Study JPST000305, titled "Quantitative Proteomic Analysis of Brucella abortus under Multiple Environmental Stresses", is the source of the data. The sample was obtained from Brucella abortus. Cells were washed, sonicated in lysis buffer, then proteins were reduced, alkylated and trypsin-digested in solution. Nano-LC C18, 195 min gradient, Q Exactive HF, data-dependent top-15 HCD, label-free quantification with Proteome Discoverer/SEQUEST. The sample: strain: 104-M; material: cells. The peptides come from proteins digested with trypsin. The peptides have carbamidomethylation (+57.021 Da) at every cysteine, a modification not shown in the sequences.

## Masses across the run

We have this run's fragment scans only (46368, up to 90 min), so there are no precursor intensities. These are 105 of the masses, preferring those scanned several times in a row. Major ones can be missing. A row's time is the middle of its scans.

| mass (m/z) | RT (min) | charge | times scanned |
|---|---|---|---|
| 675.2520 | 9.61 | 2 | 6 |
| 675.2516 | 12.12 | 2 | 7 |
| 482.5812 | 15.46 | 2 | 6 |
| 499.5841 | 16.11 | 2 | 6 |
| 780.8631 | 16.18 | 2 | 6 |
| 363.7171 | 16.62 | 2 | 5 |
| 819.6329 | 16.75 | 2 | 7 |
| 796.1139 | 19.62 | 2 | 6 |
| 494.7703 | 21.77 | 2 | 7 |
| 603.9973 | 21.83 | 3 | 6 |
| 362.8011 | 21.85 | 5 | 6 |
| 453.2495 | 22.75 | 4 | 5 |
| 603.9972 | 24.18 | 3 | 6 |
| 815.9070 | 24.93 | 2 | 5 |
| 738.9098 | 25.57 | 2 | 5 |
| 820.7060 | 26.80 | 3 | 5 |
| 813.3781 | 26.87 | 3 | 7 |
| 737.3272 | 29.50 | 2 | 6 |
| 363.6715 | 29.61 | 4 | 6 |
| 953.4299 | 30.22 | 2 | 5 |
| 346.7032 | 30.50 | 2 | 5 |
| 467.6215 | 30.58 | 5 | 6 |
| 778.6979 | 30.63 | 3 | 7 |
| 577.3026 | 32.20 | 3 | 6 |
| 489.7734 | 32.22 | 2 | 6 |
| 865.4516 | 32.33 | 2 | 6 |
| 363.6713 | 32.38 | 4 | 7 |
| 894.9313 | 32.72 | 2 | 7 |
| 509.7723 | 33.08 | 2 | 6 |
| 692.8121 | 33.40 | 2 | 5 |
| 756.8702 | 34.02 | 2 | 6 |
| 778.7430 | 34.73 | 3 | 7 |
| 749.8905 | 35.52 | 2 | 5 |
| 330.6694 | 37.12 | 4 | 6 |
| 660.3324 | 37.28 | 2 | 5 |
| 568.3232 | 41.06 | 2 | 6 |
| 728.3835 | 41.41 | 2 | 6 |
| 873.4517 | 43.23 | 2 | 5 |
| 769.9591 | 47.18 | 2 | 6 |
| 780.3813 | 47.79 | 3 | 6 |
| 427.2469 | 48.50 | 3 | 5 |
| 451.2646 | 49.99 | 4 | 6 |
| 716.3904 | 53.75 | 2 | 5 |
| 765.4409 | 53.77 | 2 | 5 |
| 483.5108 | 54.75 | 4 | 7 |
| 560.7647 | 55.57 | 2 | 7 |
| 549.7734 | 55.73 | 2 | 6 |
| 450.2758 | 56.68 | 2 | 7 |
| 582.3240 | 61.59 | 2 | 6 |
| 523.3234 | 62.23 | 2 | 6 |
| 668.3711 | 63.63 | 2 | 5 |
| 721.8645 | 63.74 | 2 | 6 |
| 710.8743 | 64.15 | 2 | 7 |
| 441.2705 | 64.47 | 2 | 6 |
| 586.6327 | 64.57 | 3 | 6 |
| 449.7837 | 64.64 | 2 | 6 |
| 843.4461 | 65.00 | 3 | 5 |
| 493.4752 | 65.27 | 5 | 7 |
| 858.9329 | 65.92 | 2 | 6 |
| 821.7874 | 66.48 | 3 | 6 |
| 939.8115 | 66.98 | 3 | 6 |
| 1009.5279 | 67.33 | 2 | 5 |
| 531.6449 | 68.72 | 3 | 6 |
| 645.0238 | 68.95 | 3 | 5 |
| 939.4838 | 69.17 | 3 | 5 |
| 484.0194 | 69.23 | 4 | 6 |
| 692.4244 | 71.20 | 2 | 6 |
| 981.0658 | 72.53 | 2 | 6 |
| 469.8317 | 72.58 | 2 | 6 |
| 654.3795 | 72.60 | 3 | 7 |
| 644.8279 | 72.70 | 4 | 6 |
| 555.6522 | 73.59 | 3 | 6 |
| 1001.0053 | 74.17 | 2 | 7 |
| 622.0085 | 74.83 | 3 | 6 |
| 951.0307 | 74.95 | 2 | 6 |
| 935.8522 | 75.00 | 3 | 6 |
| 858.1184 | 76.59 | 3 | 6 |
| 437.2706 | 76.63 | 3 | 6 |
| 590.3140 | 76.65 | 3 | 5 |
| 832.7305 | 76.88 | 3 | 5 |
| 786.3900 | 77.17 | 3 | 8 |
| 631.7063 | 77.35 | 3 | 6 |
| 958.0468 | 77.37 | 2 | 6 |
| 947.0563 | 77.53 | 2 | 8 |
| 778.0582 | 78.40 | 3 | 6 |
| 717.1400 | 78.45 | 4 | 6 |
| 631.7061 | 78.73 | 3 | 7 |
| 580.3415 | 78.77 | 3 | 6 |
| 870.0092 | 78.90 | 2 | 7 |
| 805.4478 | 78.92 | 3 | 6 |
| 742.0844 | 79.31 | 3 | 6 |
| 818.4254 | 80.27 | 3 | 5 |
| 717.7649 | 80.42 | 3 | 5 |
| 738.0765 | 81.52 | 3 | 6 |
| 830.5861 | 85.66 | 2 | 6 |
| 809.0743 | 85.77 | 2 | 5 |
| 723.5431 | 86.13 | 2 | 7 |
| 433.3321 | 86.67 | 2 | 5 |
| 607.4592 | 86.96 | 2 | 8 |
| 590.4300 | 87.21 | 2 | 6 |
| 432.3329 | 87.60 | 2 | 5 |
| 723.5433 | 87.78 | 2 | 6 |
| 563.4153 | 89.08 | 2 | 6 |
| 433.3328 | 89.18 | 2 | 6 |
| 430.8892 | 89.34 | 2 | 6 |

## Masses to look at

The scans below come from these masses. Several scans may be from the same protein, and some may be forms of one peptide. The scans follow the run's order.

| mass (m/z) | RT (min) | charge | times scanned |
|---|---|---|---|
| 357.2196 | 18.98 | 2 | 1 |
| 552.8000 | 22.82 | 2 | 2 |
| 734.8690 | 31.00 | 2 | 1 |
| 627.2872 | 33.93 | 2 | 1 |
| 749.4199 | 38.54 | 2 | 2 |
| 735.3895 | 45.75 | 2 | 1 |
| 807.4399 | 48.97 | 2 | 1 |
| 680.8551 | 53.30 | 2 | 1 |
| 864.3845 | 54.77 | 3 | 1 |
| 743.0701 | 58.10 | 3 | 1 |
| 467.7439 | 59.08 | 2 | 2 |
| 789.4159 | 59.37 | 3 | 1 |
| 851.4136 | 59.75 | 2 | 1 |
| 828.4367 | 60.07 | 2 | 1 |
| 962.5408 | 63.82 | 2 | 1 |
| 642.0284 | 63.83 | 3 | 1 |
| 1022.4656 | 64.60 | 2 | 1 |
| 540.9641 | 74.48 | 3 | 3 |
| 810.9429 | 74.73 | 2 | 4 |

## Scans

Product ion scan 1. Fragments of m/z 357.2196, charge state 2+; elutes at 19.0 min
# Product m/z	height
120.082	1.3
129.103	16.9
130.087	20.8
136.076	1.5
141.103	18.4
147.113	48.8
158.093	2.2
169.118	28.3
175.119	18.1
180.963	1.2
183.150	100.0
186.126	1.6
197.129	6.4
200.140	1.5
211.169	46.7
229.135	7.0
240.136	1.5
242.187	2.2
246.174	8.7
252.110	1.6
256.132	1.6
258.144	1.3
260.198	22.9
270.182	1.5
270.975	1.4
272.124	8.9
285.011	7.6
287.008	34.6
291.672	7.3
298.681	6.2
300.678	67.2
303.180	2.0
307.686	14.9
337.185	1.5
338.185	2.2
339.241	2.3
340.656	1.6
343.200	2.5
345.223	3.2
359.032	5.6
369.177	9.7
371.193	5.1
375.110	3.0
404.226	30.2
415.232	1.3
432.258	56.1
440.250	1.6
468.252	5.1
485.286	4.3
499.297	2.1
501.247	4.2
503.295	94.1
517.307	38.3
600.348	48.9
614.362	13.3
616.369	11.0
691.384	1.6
Match: VPLTAGR, 98%
Peak annotations:
* 517.307 = y(5)
* 404.226 = y(4)
* 175.119 = y(1)
* 307.686 = y(6)²⁺
* 614.362 = y(6)
* 197.129 = b(2)
* 298.681 = y(6)-H2O²⁺
* 158.093 = y(1)-NH3
* 499.297 = y(5)-H2O
* 303.180 = y(3)

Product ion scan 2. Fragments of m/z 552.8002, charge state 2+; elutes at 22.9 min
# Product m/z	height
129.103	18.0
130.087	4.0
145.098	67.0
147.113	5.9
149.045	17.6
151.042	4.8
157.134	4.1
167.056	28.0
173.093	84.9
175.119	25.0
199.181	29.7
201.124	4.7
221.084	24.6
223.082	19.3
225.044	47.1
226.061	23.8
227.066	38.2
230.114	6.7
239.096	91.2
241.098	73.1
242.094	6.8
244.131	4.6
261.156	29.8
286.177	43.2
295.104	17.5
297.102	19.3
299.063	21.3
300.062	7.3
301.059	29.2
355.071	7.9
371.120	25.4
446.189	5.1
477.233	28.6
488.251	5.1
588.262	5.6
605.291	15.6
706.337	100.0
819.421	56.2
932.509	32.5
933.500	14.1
Match: TALITQTDNK, 99%
Peak annotations:
* 706.337 = y(6)
* 173.093 = b(2)
* 145.098 = a(2)
* 819.421 = y(7)
* 286.177 = b(3)
* 932.509 = y(8)
* 261.156 = y(2)
* 477.233 = y(4)
* 129.103 = y(1)-H2O
* 605.291 = y(5)
* 230.114 = internal TQ
* 147.113 = y(1)
* 588.262 = y(5)-NH3
* 446.189 = internal TQTD
* 244.131 = y(2)-NH3
* 130.087 = y(1)-NH3

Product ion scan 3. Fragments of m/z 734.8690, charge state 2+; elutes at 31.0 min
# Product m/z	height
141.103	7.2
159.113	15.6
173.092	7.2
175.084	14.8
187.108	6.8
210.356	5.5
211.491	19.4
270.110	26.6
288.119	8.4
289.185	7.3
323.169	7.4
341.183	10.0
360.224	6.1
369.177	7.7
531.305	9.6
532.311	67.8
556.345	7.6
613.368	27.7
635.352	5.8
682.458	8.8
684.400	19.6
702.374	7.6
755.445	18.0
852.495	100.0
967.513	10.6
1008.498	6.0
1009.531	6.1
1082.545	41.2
Match: EASVDDPAAGPVAAAK, 99%
Peak annotations:
* 852.495 = y(10)
* 1082.545 = y(12)
* 613.368 = y(7)
* 270.110 = b(3)-H2O
* 684.400 = y(8)
* 755.445 = y(9)
* 159.113 = internal SV-CO
* 967.513 = y(11)
* 288.119 = b(3)
* 369.177 = b(4)-H2O
* 556.345 = y(6)
* 289.185 = y(3)
* 173.092 = a(2)
* 187.108 = internal SV
* 360.224 = y(4)

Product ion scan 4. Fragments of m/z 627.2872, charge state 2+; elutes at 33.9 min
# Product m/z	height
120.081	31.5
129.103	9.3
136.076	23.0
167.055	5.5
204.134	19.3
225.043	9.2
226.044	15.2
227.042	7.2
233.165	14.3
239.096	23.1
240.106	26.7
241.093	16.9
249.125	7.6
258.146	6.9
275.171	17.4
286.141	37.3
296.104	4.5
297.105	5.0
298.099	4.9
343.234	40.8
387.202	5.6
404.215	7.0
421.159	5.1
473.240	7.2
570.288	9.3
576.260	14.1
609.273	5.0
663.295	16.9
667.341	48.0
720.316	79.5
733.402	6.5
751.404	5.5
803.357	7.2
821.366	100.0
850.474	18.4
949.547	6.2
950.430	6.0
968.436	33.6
Match: GDLFTGSGDEAGK, 99%
Peak annotations:
* 821.366 = y(9)
* 720.316 = y(8)
* 286.141 = b(3)
* 968.436 = y(10)
* 120.081 = imm(F)
* 204.134 = y(2)
* 275.171 = y(3)
* 663.295 = y(7)
* 576.260 = y(6)
* 129.103 = y(1)-H2O
* 249.125 = internal FT
* 803.357 = y(9)-H2O
* 404.215 = y(4)
* 258.146 = a(3)
* 950.430 = y(10)-H2O

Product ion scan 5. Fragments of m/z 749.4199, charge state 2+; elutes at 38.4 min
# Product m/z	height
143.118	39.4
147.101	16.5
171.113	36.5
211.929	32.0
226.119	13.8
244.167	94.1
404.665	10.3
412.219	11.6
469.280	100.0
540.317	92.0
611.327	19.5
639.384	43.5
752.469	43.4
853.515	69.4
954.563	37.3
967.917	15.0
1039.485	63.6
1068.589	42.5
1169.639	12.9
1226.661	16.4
Match: GLTGTNTTLVAPQPK, 99%
Peak annotations:
* 469.280 = y(4)
* 244.167 = y(2)
* 540.317 = y(5)
* 853.515 = y(8)
* 639.384 = y(6)
* 752.469 = y(7)
* 1068.589 = y(10)
* 143.118 = a(2)
* 954.563 = y(9)
* 171.113 = b(2)
* 1226.661 = y(12)
* 226.119 = internal PQ
* 1169.639 = y(11)
* 412.219 = b(5)-H2O

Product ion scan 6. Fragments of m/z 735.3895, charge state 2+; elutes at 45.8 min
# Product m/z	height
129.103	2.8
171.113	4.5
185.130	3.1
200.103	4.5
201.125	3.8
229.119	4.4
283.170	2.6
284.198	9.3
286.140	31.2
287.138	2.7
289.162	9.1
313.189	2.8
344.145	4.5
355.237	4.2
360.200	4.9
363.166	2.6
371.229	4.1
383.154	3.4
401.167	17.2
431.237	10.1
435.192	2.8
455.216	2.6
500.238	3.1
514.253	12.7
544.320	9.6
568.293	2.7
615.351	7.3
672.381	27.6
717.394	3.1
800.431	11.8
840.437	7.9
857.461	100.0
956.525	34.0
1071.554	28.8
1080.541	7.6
Match: LGDLDVGQGAIAAGGR, 99%
Peak annotations:
* 857.461 = y(10)
* 956.525 = y(11)
* 286.140 = b(3)
* 1071.554 = y(12)
* 672.381 = y(8)
* 401.167 = internal GDLD
* 514.253 = b(5)
* 800.431 = y(9)
* 431.237 = y(5)
* 544.320 = y(6)
* 289.162 = y(3)
* 840.437 = y(10)-NH3
* 360.200 = y(4)
* 200.103 = internal AAG
* 171.113 = b(2)
* 344.145 = internal DLD
* 229.119 = internal DL
* 201.125 = internal DL-CO
* 185.130 = internal AI
* 313.189 = internal GAIA

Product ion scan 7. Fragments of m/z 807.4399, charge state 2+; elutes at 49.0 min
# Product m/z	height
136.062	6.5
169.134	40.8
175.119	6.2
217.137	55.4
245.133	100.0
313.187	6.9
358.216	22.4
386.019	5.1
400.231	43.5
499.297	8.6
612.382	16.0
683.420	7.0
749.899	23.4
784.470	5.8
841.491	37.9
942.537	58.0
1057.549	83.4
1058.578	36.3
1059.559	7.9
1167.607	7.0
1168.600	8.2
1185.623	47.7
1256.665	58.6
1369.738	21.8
Match: LMIAQDTGTAIVGPAR, 99%
Peak annotations:
* 245.133 = b(2)
* 1057.549 = y(11)
* 1256.665 = y(13)
* 942.537 = y(10)
* 217.137 = a(2)
* 1185.623 = y(12)
* 400.231 = y(4)
* 841.491 = y(9)
* 358.216 = b(3)
* 1369.738 = y(14)
* 612.382 = y(6)
* 499.297 = y(5)
* 1168.600 = y(12)-NH3
* 683.420 = y(7)
* 1167.607 = y(12)-H2O
* 313.187 = internal IAQ
* 175.119 = y(1)
* 784.470 = y(8)

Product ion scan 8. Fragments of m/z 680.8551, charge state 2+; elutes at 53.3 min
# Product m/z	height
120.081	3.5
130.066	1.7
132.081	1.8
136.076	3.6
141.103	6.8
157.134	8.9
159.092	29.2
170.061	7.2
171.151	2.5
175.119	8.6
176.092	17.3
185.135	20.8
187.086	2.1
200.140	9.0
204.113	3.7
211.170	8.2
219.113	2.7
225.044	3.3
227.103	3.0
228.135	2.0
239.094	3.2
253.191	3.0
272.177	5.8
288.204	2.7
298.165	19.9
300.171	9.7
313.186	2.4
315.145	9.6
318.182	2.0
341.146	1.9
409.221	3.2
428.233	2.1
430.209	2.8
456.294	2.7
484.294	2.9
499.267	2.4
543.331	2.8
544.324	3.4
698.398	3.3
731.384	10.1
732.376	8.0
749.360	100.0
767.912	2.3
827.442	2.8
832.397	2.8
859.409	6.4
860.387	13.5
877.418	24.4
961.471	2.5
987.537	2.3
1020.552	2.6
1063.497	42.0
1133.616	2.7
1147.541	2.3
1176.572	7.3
Match: LAIWQPNEYAR, 99%
Peak annotations:
* 749.360 = y(6)
* 1063.497 = y(8)
* 159.092 = imm(W)
* 877.418 = y(7)
* 860.387 = y(7)-NH3
* 300.171 = internal IW
* 315.145 = internal WQ
* 157.134 = a(2)
* 175.119 = y(1)
* 859.409 = y(7)-H2O
* 272.177 = internal IW-CO
* 136.076 = imm(Y)
* 409.221 = y(3)
* 484.294 = b(4)
* 430.209 = y(7)-H2O²⁺
* 499.267 = internal AIWQ
* 428.233 = internal IWQ
* 341.146 = internal PNE

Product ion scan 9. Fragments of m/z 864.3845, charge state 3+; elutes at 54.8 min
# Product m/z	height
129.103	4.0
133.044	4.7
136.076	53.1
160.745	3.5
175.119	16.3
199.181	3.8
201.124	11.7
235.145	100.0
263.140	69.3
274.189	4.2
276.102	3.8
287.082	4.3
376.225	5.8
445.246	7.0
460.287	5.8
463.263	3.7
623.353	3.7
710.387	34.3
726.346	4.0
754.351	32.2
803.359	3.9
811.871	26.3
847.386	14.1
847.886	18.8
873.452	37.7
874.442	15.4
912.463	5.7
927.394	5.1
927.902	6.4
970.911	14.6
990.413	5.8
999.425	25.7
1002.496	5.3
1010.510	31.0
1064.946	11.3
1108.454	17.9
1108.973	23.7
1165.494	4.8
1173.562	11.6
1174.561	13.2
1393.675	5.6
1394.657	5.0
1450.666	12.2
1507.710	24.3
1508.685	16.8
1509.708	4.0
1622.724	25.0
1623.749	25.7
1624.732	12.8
Match: YVISMGSCAN(deam)GGGYYHYSYSVVR, 98%
Peak annotations:
* 235.145 = a(2)
* 263.140 = b(2)
* 136.076 = imm(Y)
* 873.452 = y(7)
* 710.387 = y(6)
* 754.351 = y(13)²⁺
* 1010.510 = y(8)
* 811.871 = y(14)²⁺
* 999.425 = y(18)²⁺
* 1622.724 = y(14)
* 1507.710 = y(13)
* 847.886 = y(15)²⁺ isotope
* 1108.454 = y(20)²⁺
* 175.119 = y(1)
* 970.911 = y(17)²⁺
* 847.386 = y(15)²⁺
* 1174.561 = y(9) isotope
* 1450.666 = y(12)
* 201.124 = internal IS
* 1173.562 = y(9)
* 1064.946 = y(19)²⁺
* 445.246 = b(4)-H2O
* 927.902 = y(16)²⁺ isotope
* 460.287 = y(4)
* 990.413 = y(18)-H2O²⁺
* 376.225 = b(3)
* 1393.675 = y(11)
* 927.394 = y(16)²⁺
* 133.044 = imm(C(cam))
* 274.189 = y(2)
* 803.359 = y(14)-NH3²⁺
* 276.102 = internal SMG
* 623.353 = y(5)
* 463.263 = b(4)

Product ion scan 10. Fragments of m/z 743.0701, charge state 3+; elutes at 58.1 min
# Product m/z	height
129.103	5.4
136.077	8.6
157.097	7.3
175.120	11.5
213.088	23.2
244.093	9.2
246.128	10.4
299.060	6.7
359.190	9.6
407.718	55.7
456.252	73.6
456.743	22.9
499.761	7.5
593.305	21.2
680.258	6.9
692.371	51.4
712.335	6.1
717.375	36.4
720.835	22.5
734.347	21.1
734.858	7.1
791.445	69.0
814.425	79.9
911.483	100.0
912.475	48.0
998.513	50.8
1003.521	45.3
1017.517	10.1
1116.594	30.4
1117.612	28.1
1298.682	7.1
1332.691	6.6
Match: VVGAHEVVPDLLSPPPACLTR, 99%
Peak annotations:
* 911.483 = y(8)
* 814.425 = y(7)
* 791.445 = b(8)
* 407.718 = y(7)²⁺
* 692.371 = b(7)
* 998.513 = y(9)
* 1003.521 = b(10)
* 717.375 = y(6)
* 1116.594 = b(11)
* 213.088 = internal PD
* 593.305 = b(6)
* 175.120 = y(1)
* 359.190 = y(6)²⁺
* 499.761 = y(9)²⁺
* 157.097 = internal VG
* 129.103 = internal VG-CO

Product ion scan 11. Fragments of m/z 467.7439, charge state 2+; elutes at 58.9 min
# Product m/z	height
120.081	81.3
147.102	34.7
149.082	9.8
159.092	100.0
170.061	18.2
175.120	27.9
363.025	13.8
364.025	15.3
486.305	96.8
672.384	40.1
Match: FDWPTLR, 98%
Peak annotations:
* 159.092 = imm(W)
* 486.305 = y(4)
* 120.081 = imm(F)
* 672.384 = y(5)
* 175.120 = y(1)

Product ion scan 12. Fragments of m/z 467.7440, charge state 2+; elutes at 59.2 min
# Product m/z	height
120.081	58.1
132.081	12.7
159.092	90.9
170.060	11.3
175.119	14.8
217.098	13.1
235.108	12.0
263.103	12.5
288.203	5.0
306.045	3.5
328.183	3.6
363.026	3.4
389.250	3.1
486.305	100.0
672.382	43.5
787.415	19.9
The same precursor as scan 11 and at about the same time. Recurring here: that scan's y(1), y(4) and y(5).
Match: FDWPTLR, 99%
Peak annotations:
* 486.305 = y(4)
* 159.092 = imm(W)
* 120.081 = imm(F)
* 672.382 = y(5)
* 787.415 = y(6)
* 175.119 = y(1)
* 263.103 = b(2)
* 235.108 = a(2)
* 288.203 = y(2)
* 328.183 = y(5)-NH3²⁺
* 389.250 = y(3)

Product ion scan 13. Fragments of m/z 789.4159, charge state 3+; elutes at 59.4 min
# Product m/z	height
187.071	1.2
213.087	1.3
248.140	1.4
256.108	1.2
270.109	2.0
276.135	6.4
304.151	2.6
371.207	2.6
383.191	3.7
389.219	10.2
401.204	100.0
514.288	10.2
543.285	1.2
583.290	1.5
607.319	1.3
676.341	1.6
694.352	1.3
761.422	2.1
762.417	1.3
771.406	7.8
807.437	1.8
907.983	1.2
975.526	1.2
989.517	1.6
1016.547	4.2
Match: VIAESHTGIAAFGGTFLLM(ox)VGMK, 30%; alternatively VIAESHTGIAAFGGTFLLMVGM(ox)K, 25%; alternatively HADIGISLPGTGETPSAPVFVDGK at M+1, 15%; alternatively another sequence or form, 30%
Peak annotations under the best match:
* 771.406 = b(16)-H2O²⁺
* 1016.547 = b(20)²⁺
* 807.437 = y(7)
* 694.352 = y(6)

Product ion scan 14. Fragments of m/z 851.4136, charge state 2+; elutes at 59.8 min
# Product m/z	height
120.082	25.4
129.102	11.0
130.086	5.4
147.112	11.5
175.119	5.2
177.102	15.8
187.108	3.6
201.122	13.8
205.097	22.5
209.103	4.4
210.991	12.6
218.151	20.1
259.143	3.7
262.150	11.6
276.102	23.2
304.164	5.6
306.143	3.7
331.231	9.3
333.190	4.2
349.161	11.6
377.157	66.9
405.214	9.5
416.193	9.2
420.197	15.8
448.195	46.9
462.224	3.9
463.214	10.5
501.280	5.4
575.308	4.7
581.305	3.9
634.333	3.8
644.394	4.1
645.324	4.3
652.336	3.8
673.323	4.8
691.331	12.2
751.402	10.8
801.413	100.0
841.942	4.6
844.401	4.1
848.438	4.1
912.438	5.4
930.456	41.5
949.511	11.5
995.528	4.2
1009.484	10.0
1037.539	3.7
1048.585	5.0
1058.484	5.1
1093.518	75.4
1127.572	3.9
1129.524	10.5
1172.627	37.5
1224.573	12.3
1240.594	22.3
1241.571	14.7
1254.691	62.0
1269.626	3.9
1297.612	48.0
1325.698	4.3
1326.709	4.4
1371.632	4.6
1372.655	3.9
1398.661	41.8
Match: GFVTGFYEPEIEASR, 99%
Peak annotations:
* 801.413 = y(7)
* 1093.518 = y(9)
* 1297.612 = y(11)
* 1398.661 = y(12)
* 930.456 = y(8)
* 120.082 = imm(F)
* 205.097 = b(2)
* 1240.594 = b(11)
* 177.102 = a(2)
* 201.122 = internal VT
* 691.331 = y(12)-NH3²⁺
* 262.150 = y(2)
* 405.214 = b(4)
* 304.164 = b(3)
* 912.438 = y(8)-H2O
* 175.119 = y(1)
* 575.308 = y(5)
* 333.190 = y(3)
* 462.224 = y(4)
* 306.143 = internal TGF

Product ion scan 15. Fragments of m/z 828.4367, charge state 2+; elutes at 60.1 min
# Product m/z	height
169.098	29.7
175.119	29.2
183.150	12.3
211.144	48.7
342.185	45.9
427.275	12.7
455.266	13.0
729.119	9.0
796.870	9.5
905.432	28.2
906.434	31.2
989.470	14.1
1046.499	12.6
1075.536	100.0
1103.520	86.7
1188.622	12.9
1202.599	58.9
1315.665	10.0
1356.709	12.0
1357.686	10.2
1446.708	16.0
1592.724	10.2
Match: ADLPAIGLSTVENAER, 90%
Peak annotations:
* 1075.536 = y(10)
* 906.434 = y(8) isotope
* 175.119 = y(1)
* 905.432 = y(8)
* 1188.622 = y(11)
* 1356.709 = y(13)

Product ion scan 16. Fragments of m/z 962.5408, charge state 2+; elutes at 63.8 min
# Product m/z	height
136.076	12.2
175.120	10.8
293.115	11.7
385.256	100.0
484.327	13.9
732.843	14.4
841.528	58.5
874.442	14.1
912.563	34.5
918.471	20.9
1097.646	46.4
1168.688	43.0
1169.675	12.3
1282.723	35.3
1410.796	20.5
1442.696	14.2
Match: VAETLQNAGQAPFLVPLR, 99%
Peak annotations:
* 385.256 = y(3)
* 841.528 = y(7)
* 1097.646 = y(10)
* 1168.688 = y(11)
* 1282.723 = y(12)
* 912.563 = y(8)
* 1410.796 = y(13)
* 484.327 = y(4)
* 175.120 = y(1)

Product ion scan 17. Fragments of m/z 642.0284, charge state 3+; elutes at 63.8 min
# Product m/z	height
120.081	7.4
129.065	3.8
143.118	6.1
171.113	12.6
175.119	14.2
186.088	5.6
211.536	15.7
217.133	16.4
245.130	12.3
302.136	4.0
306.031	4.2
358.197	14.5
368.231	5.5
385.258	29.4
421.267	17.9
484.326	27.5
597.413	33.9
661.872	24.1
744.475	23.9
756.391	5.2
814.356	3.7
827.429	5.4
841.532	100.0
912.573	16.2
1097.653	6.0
Same neutral mass as scan 16, in a different charge state and at about the same time. The peaks in common include scan 16's y(1), y(3), y(4), y(7), y(8) and y(10).
Match: VAETLQNAGQAPFLVPLR, 99%
Peak annotations:
* 841.532 = y(7)
* 597.413 = y(5)
* 385.258 = y(3)
* 484.326 = y(4)
* 744.475 = y(6)
* 421.267 = y(7)²⁺
* 217.133 = internal PF-CO
* 912.573 = y(8)
* 175.119 = y(1)
* 171.113 = b(2)
* 245.130 = internal PF
* 120.081 = imm(F)
* 143.118 = a(2)
* 1097.653 = y(10)
* 186.088 = internal NA
* 368.231 = y(3)-NH3
* 827.429 = b(8)
* 756.391 = b(7)
* 302.136 = internal AET
* 129.065 = internal AG

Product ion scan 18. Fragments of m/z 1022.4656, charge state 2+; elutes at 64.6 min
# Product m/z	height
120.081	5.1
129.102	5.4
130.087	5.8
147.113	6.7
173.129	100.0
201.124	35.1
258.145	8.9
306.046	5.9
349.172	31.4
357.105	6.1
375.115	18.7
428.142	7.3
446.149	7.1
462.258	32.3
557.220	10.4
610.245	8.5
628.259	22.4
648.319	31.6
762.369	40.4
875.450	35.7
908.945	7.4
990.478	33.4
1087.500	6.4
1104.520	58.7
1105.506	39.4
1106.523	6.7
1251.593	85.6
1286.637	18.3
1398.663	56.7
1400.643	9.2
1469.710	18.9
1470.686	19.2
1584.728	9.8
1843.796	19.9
Match: TVGSDDAFFNDLNGELSDK, 99%
Peak annotations:
* 173.129 = a(2)
* 1251.593 = y(11)
* 1104.520 = y(10)
* 1398.663 = y(12)
* 762.369 = y(7)
* 875.450 = y(8)
* 201.124 = b(2)
* 990.478 = y(9)
* 462.258 = y(4)
* 648.319 = y(6)
* 349.172 = y(3)
* 628.259 = b(7)-H2O
* 1843.796 = y(17)
* 1469.710 = y(13)
* 375.115 = internal GSDD
* 557.220 = b(6)-H2O
* 1584.728 = y(14)
* 258.145 = b(3)
* 147.113 = y(1)
* 1087.500 = y(10)-NH3
* 130.087 = y(1)-NH3
* 129.102 = y(1)-H2O
* 120.081 = imm(F)

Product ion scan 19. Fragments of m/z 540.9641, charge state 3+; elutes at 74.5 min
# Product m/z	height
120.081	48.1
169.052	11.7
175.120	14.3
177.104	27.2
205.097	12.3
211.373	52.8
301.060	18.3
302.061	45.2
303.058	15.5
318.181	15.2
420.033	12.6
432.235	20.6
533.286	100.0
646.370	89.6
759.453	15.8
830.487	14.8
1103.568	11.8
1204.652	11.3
Match: GFIVTSADALITWAR, 99%
Peak annotations:
* 533.286 = y(4)
* 646.370 = y(5)
* 120.081 = imm(F)
* 177.104 = a(2)
* 432.235 = y(3)
* 759.453 = y(6)
* 318.181 = b(3)
* 830.487 = y(7)
* 175.120 = y(1)
* 205.097 = b(2)
* 1103.568 = y(10)
* 1204.652 = y(11)

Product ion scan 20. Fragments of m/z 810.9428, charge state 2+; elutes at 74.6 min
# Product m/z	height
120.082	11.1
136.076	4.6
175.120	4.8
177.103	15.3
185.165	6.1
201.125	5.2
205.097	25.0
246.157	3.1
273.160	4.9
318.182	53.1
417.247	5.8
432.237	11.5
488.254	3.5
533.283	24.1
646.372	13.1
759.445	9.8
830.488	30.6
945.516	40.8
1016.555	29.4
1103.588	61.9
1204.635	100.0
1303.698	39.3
The same neutral mass as scan 19, at another charge and at about the same time. Shared peaks include that scan's y(1), y(3), y(4), y(5), y(6), y(7), y(10) and y(11).
Match: GFIVTSADALITWAR, 99%
Peak annotations:
* 1204.635 = y(11)
* 1103.588 = y(10)
* 318.182 = b(3)
* 945.516 = y(8)
* 1303.698 = y(12)
* 830.488 = y(7)
* 1016.555 = y(9)
* 205.097 = b(2)
* 533.283 = y(4)
* 177.103 = a(2)
* 646.372 = y(5)
* 432.237 = y(3)
* 120.082 = imm(F)
* 759.445 = y(6)
* 417.247 = b(4)
* 201.125 = internal VT
* 175.120 = y(1)
* 246.157 = y(2)

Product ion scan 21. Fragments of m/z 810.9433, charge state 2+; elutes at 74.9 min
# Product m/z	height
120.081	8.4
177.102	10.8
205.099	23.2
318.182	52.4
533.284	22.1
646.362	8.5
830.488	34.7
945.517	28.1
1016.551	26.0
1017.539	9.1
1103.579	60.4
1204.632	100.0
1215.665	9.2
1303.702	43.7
The same precursor as scan 20 and at about the same time. Recurring here: scan 20's y(4), y(5), y(7), y(8), y(9), y(10), y(11) and y(12).
Match: GFIVTSADALITWAR, 99%
Peak annotations:
* 1204.632 = y(11)
* 1103.579 = y(10)
* 318.182 = b(3)
* 1303.702 = y(12)
* 830.488 = y(7)
* 945.517 = y(8)
* 1016.551 = y(9)
* 205.099 = b(2)
* 533.284 = y(4)
* 177.102 = a(2)
* 646.362 = y(5)
* 120.081 = imm(F)

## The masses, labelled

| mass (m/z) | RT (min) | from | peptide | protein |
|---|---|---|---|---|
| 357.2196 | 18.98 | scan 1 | VPLTAGR | peptidoglycan lytic exotransglycosylase (Q57AI3) |
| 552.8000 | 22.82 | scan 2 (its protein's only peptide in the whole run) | TALITQTDNK | Transglycosylase SLT domain protein (Q57FU9) (rests on one peptide) |
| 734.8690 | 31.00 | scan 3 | EASVDDPAAGPVAAAK | peptidoglycan lytic exotransglycosylase (Q57AI3) |
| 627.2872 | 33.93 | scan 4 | GDLFTGSGDEAGK | peptidoglycan lytic exotransglycosylase (Q57AI3) |
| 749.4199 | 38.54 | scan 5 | GLTGTNTTLVAPQPK | nuoB |
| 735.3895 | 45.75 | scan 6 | LGDLDVGQGAIAAGGR | Phosphatidate cytidyltransferase (Q57CY9) |
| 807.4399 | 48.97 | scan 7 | LMIAQDTGTAIVGPAR | peptidoglycan lytic exotransglycosylase (Q57AI3) |
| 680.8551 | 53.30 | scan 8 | LAIWQPNEYAR | DUF475 domain-containing protein (Q57C46) |
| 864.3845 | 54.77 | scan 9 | YVISMGSCAN(deam)GGGYYHYSYSVVR | nuoB |
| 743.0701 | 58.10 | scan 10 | VVGAHEVVPDLLSPPPACLTR | Phosphatidate cytidyltransferase (Q57CY9) |
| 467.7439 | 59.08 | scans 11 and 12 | FDWPTLR | Phosphatidate cytidyltransferase (Q57CY9) |
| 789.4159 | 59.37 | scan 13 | VIAESHTGIAAFGGTFLLM(ox)VGMK (only a guess) | DUF475 domain-containing protein (Q57C46), if the peptide is right |
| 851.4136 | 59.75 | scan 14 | GFVTGFYEPEIEASR | peptidoglycan lytic exotransglycosylase (Q57AI3) |
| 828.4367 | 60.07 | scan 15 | ADLPAIGLSTVENAER | Phosphatidate cytidyltransferase (Q57CY9) |
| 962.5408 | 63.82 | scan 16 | VAETLQNAGQAPFLVPLR | Phosphatidate cytidyltransferase (Q57CY9) |
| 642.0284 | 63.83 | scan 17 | VAETLQNAGQAPFLVPLR | Phosphatidate cytidyltransferase (Q57CY9) |
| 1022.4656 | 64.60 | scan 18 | TVGSDDAFFNDLNGELSDK | nuoB |
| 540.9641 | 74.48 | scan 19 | GFIVTSADALITWAR | nuoB |
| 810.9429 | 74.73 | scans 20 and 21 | GFIVTSADALITWAR | nuoB |

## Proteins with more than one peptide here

- Scans 1, 3, 4, 7 and 14: 5 peptides of peptidoglycan lytic exotransglycosylase (BruAb1_2050, Q57AI3). These scans cover residues 97-111, 264-286 and 319-347 of its 369 residues.
- Scans 5, 9, 18, 19, 20 and 21: 4 peptides of NADH-quinone oxidoreductase subunit B (nuoB, Q57DV0). These scans cover residues 2-16, 26-59 and 130-152 of its 193 residues.
- Scans 6, 10, 11, 12, 15, 16 and 17: 5 peptides of Phosphatidate cytidyltransferase (BruAb1_1156, Q57CY9). These scans cover residues 34-51, 103-109, 140-160, 181-196 and 241-256 of its 300 residues.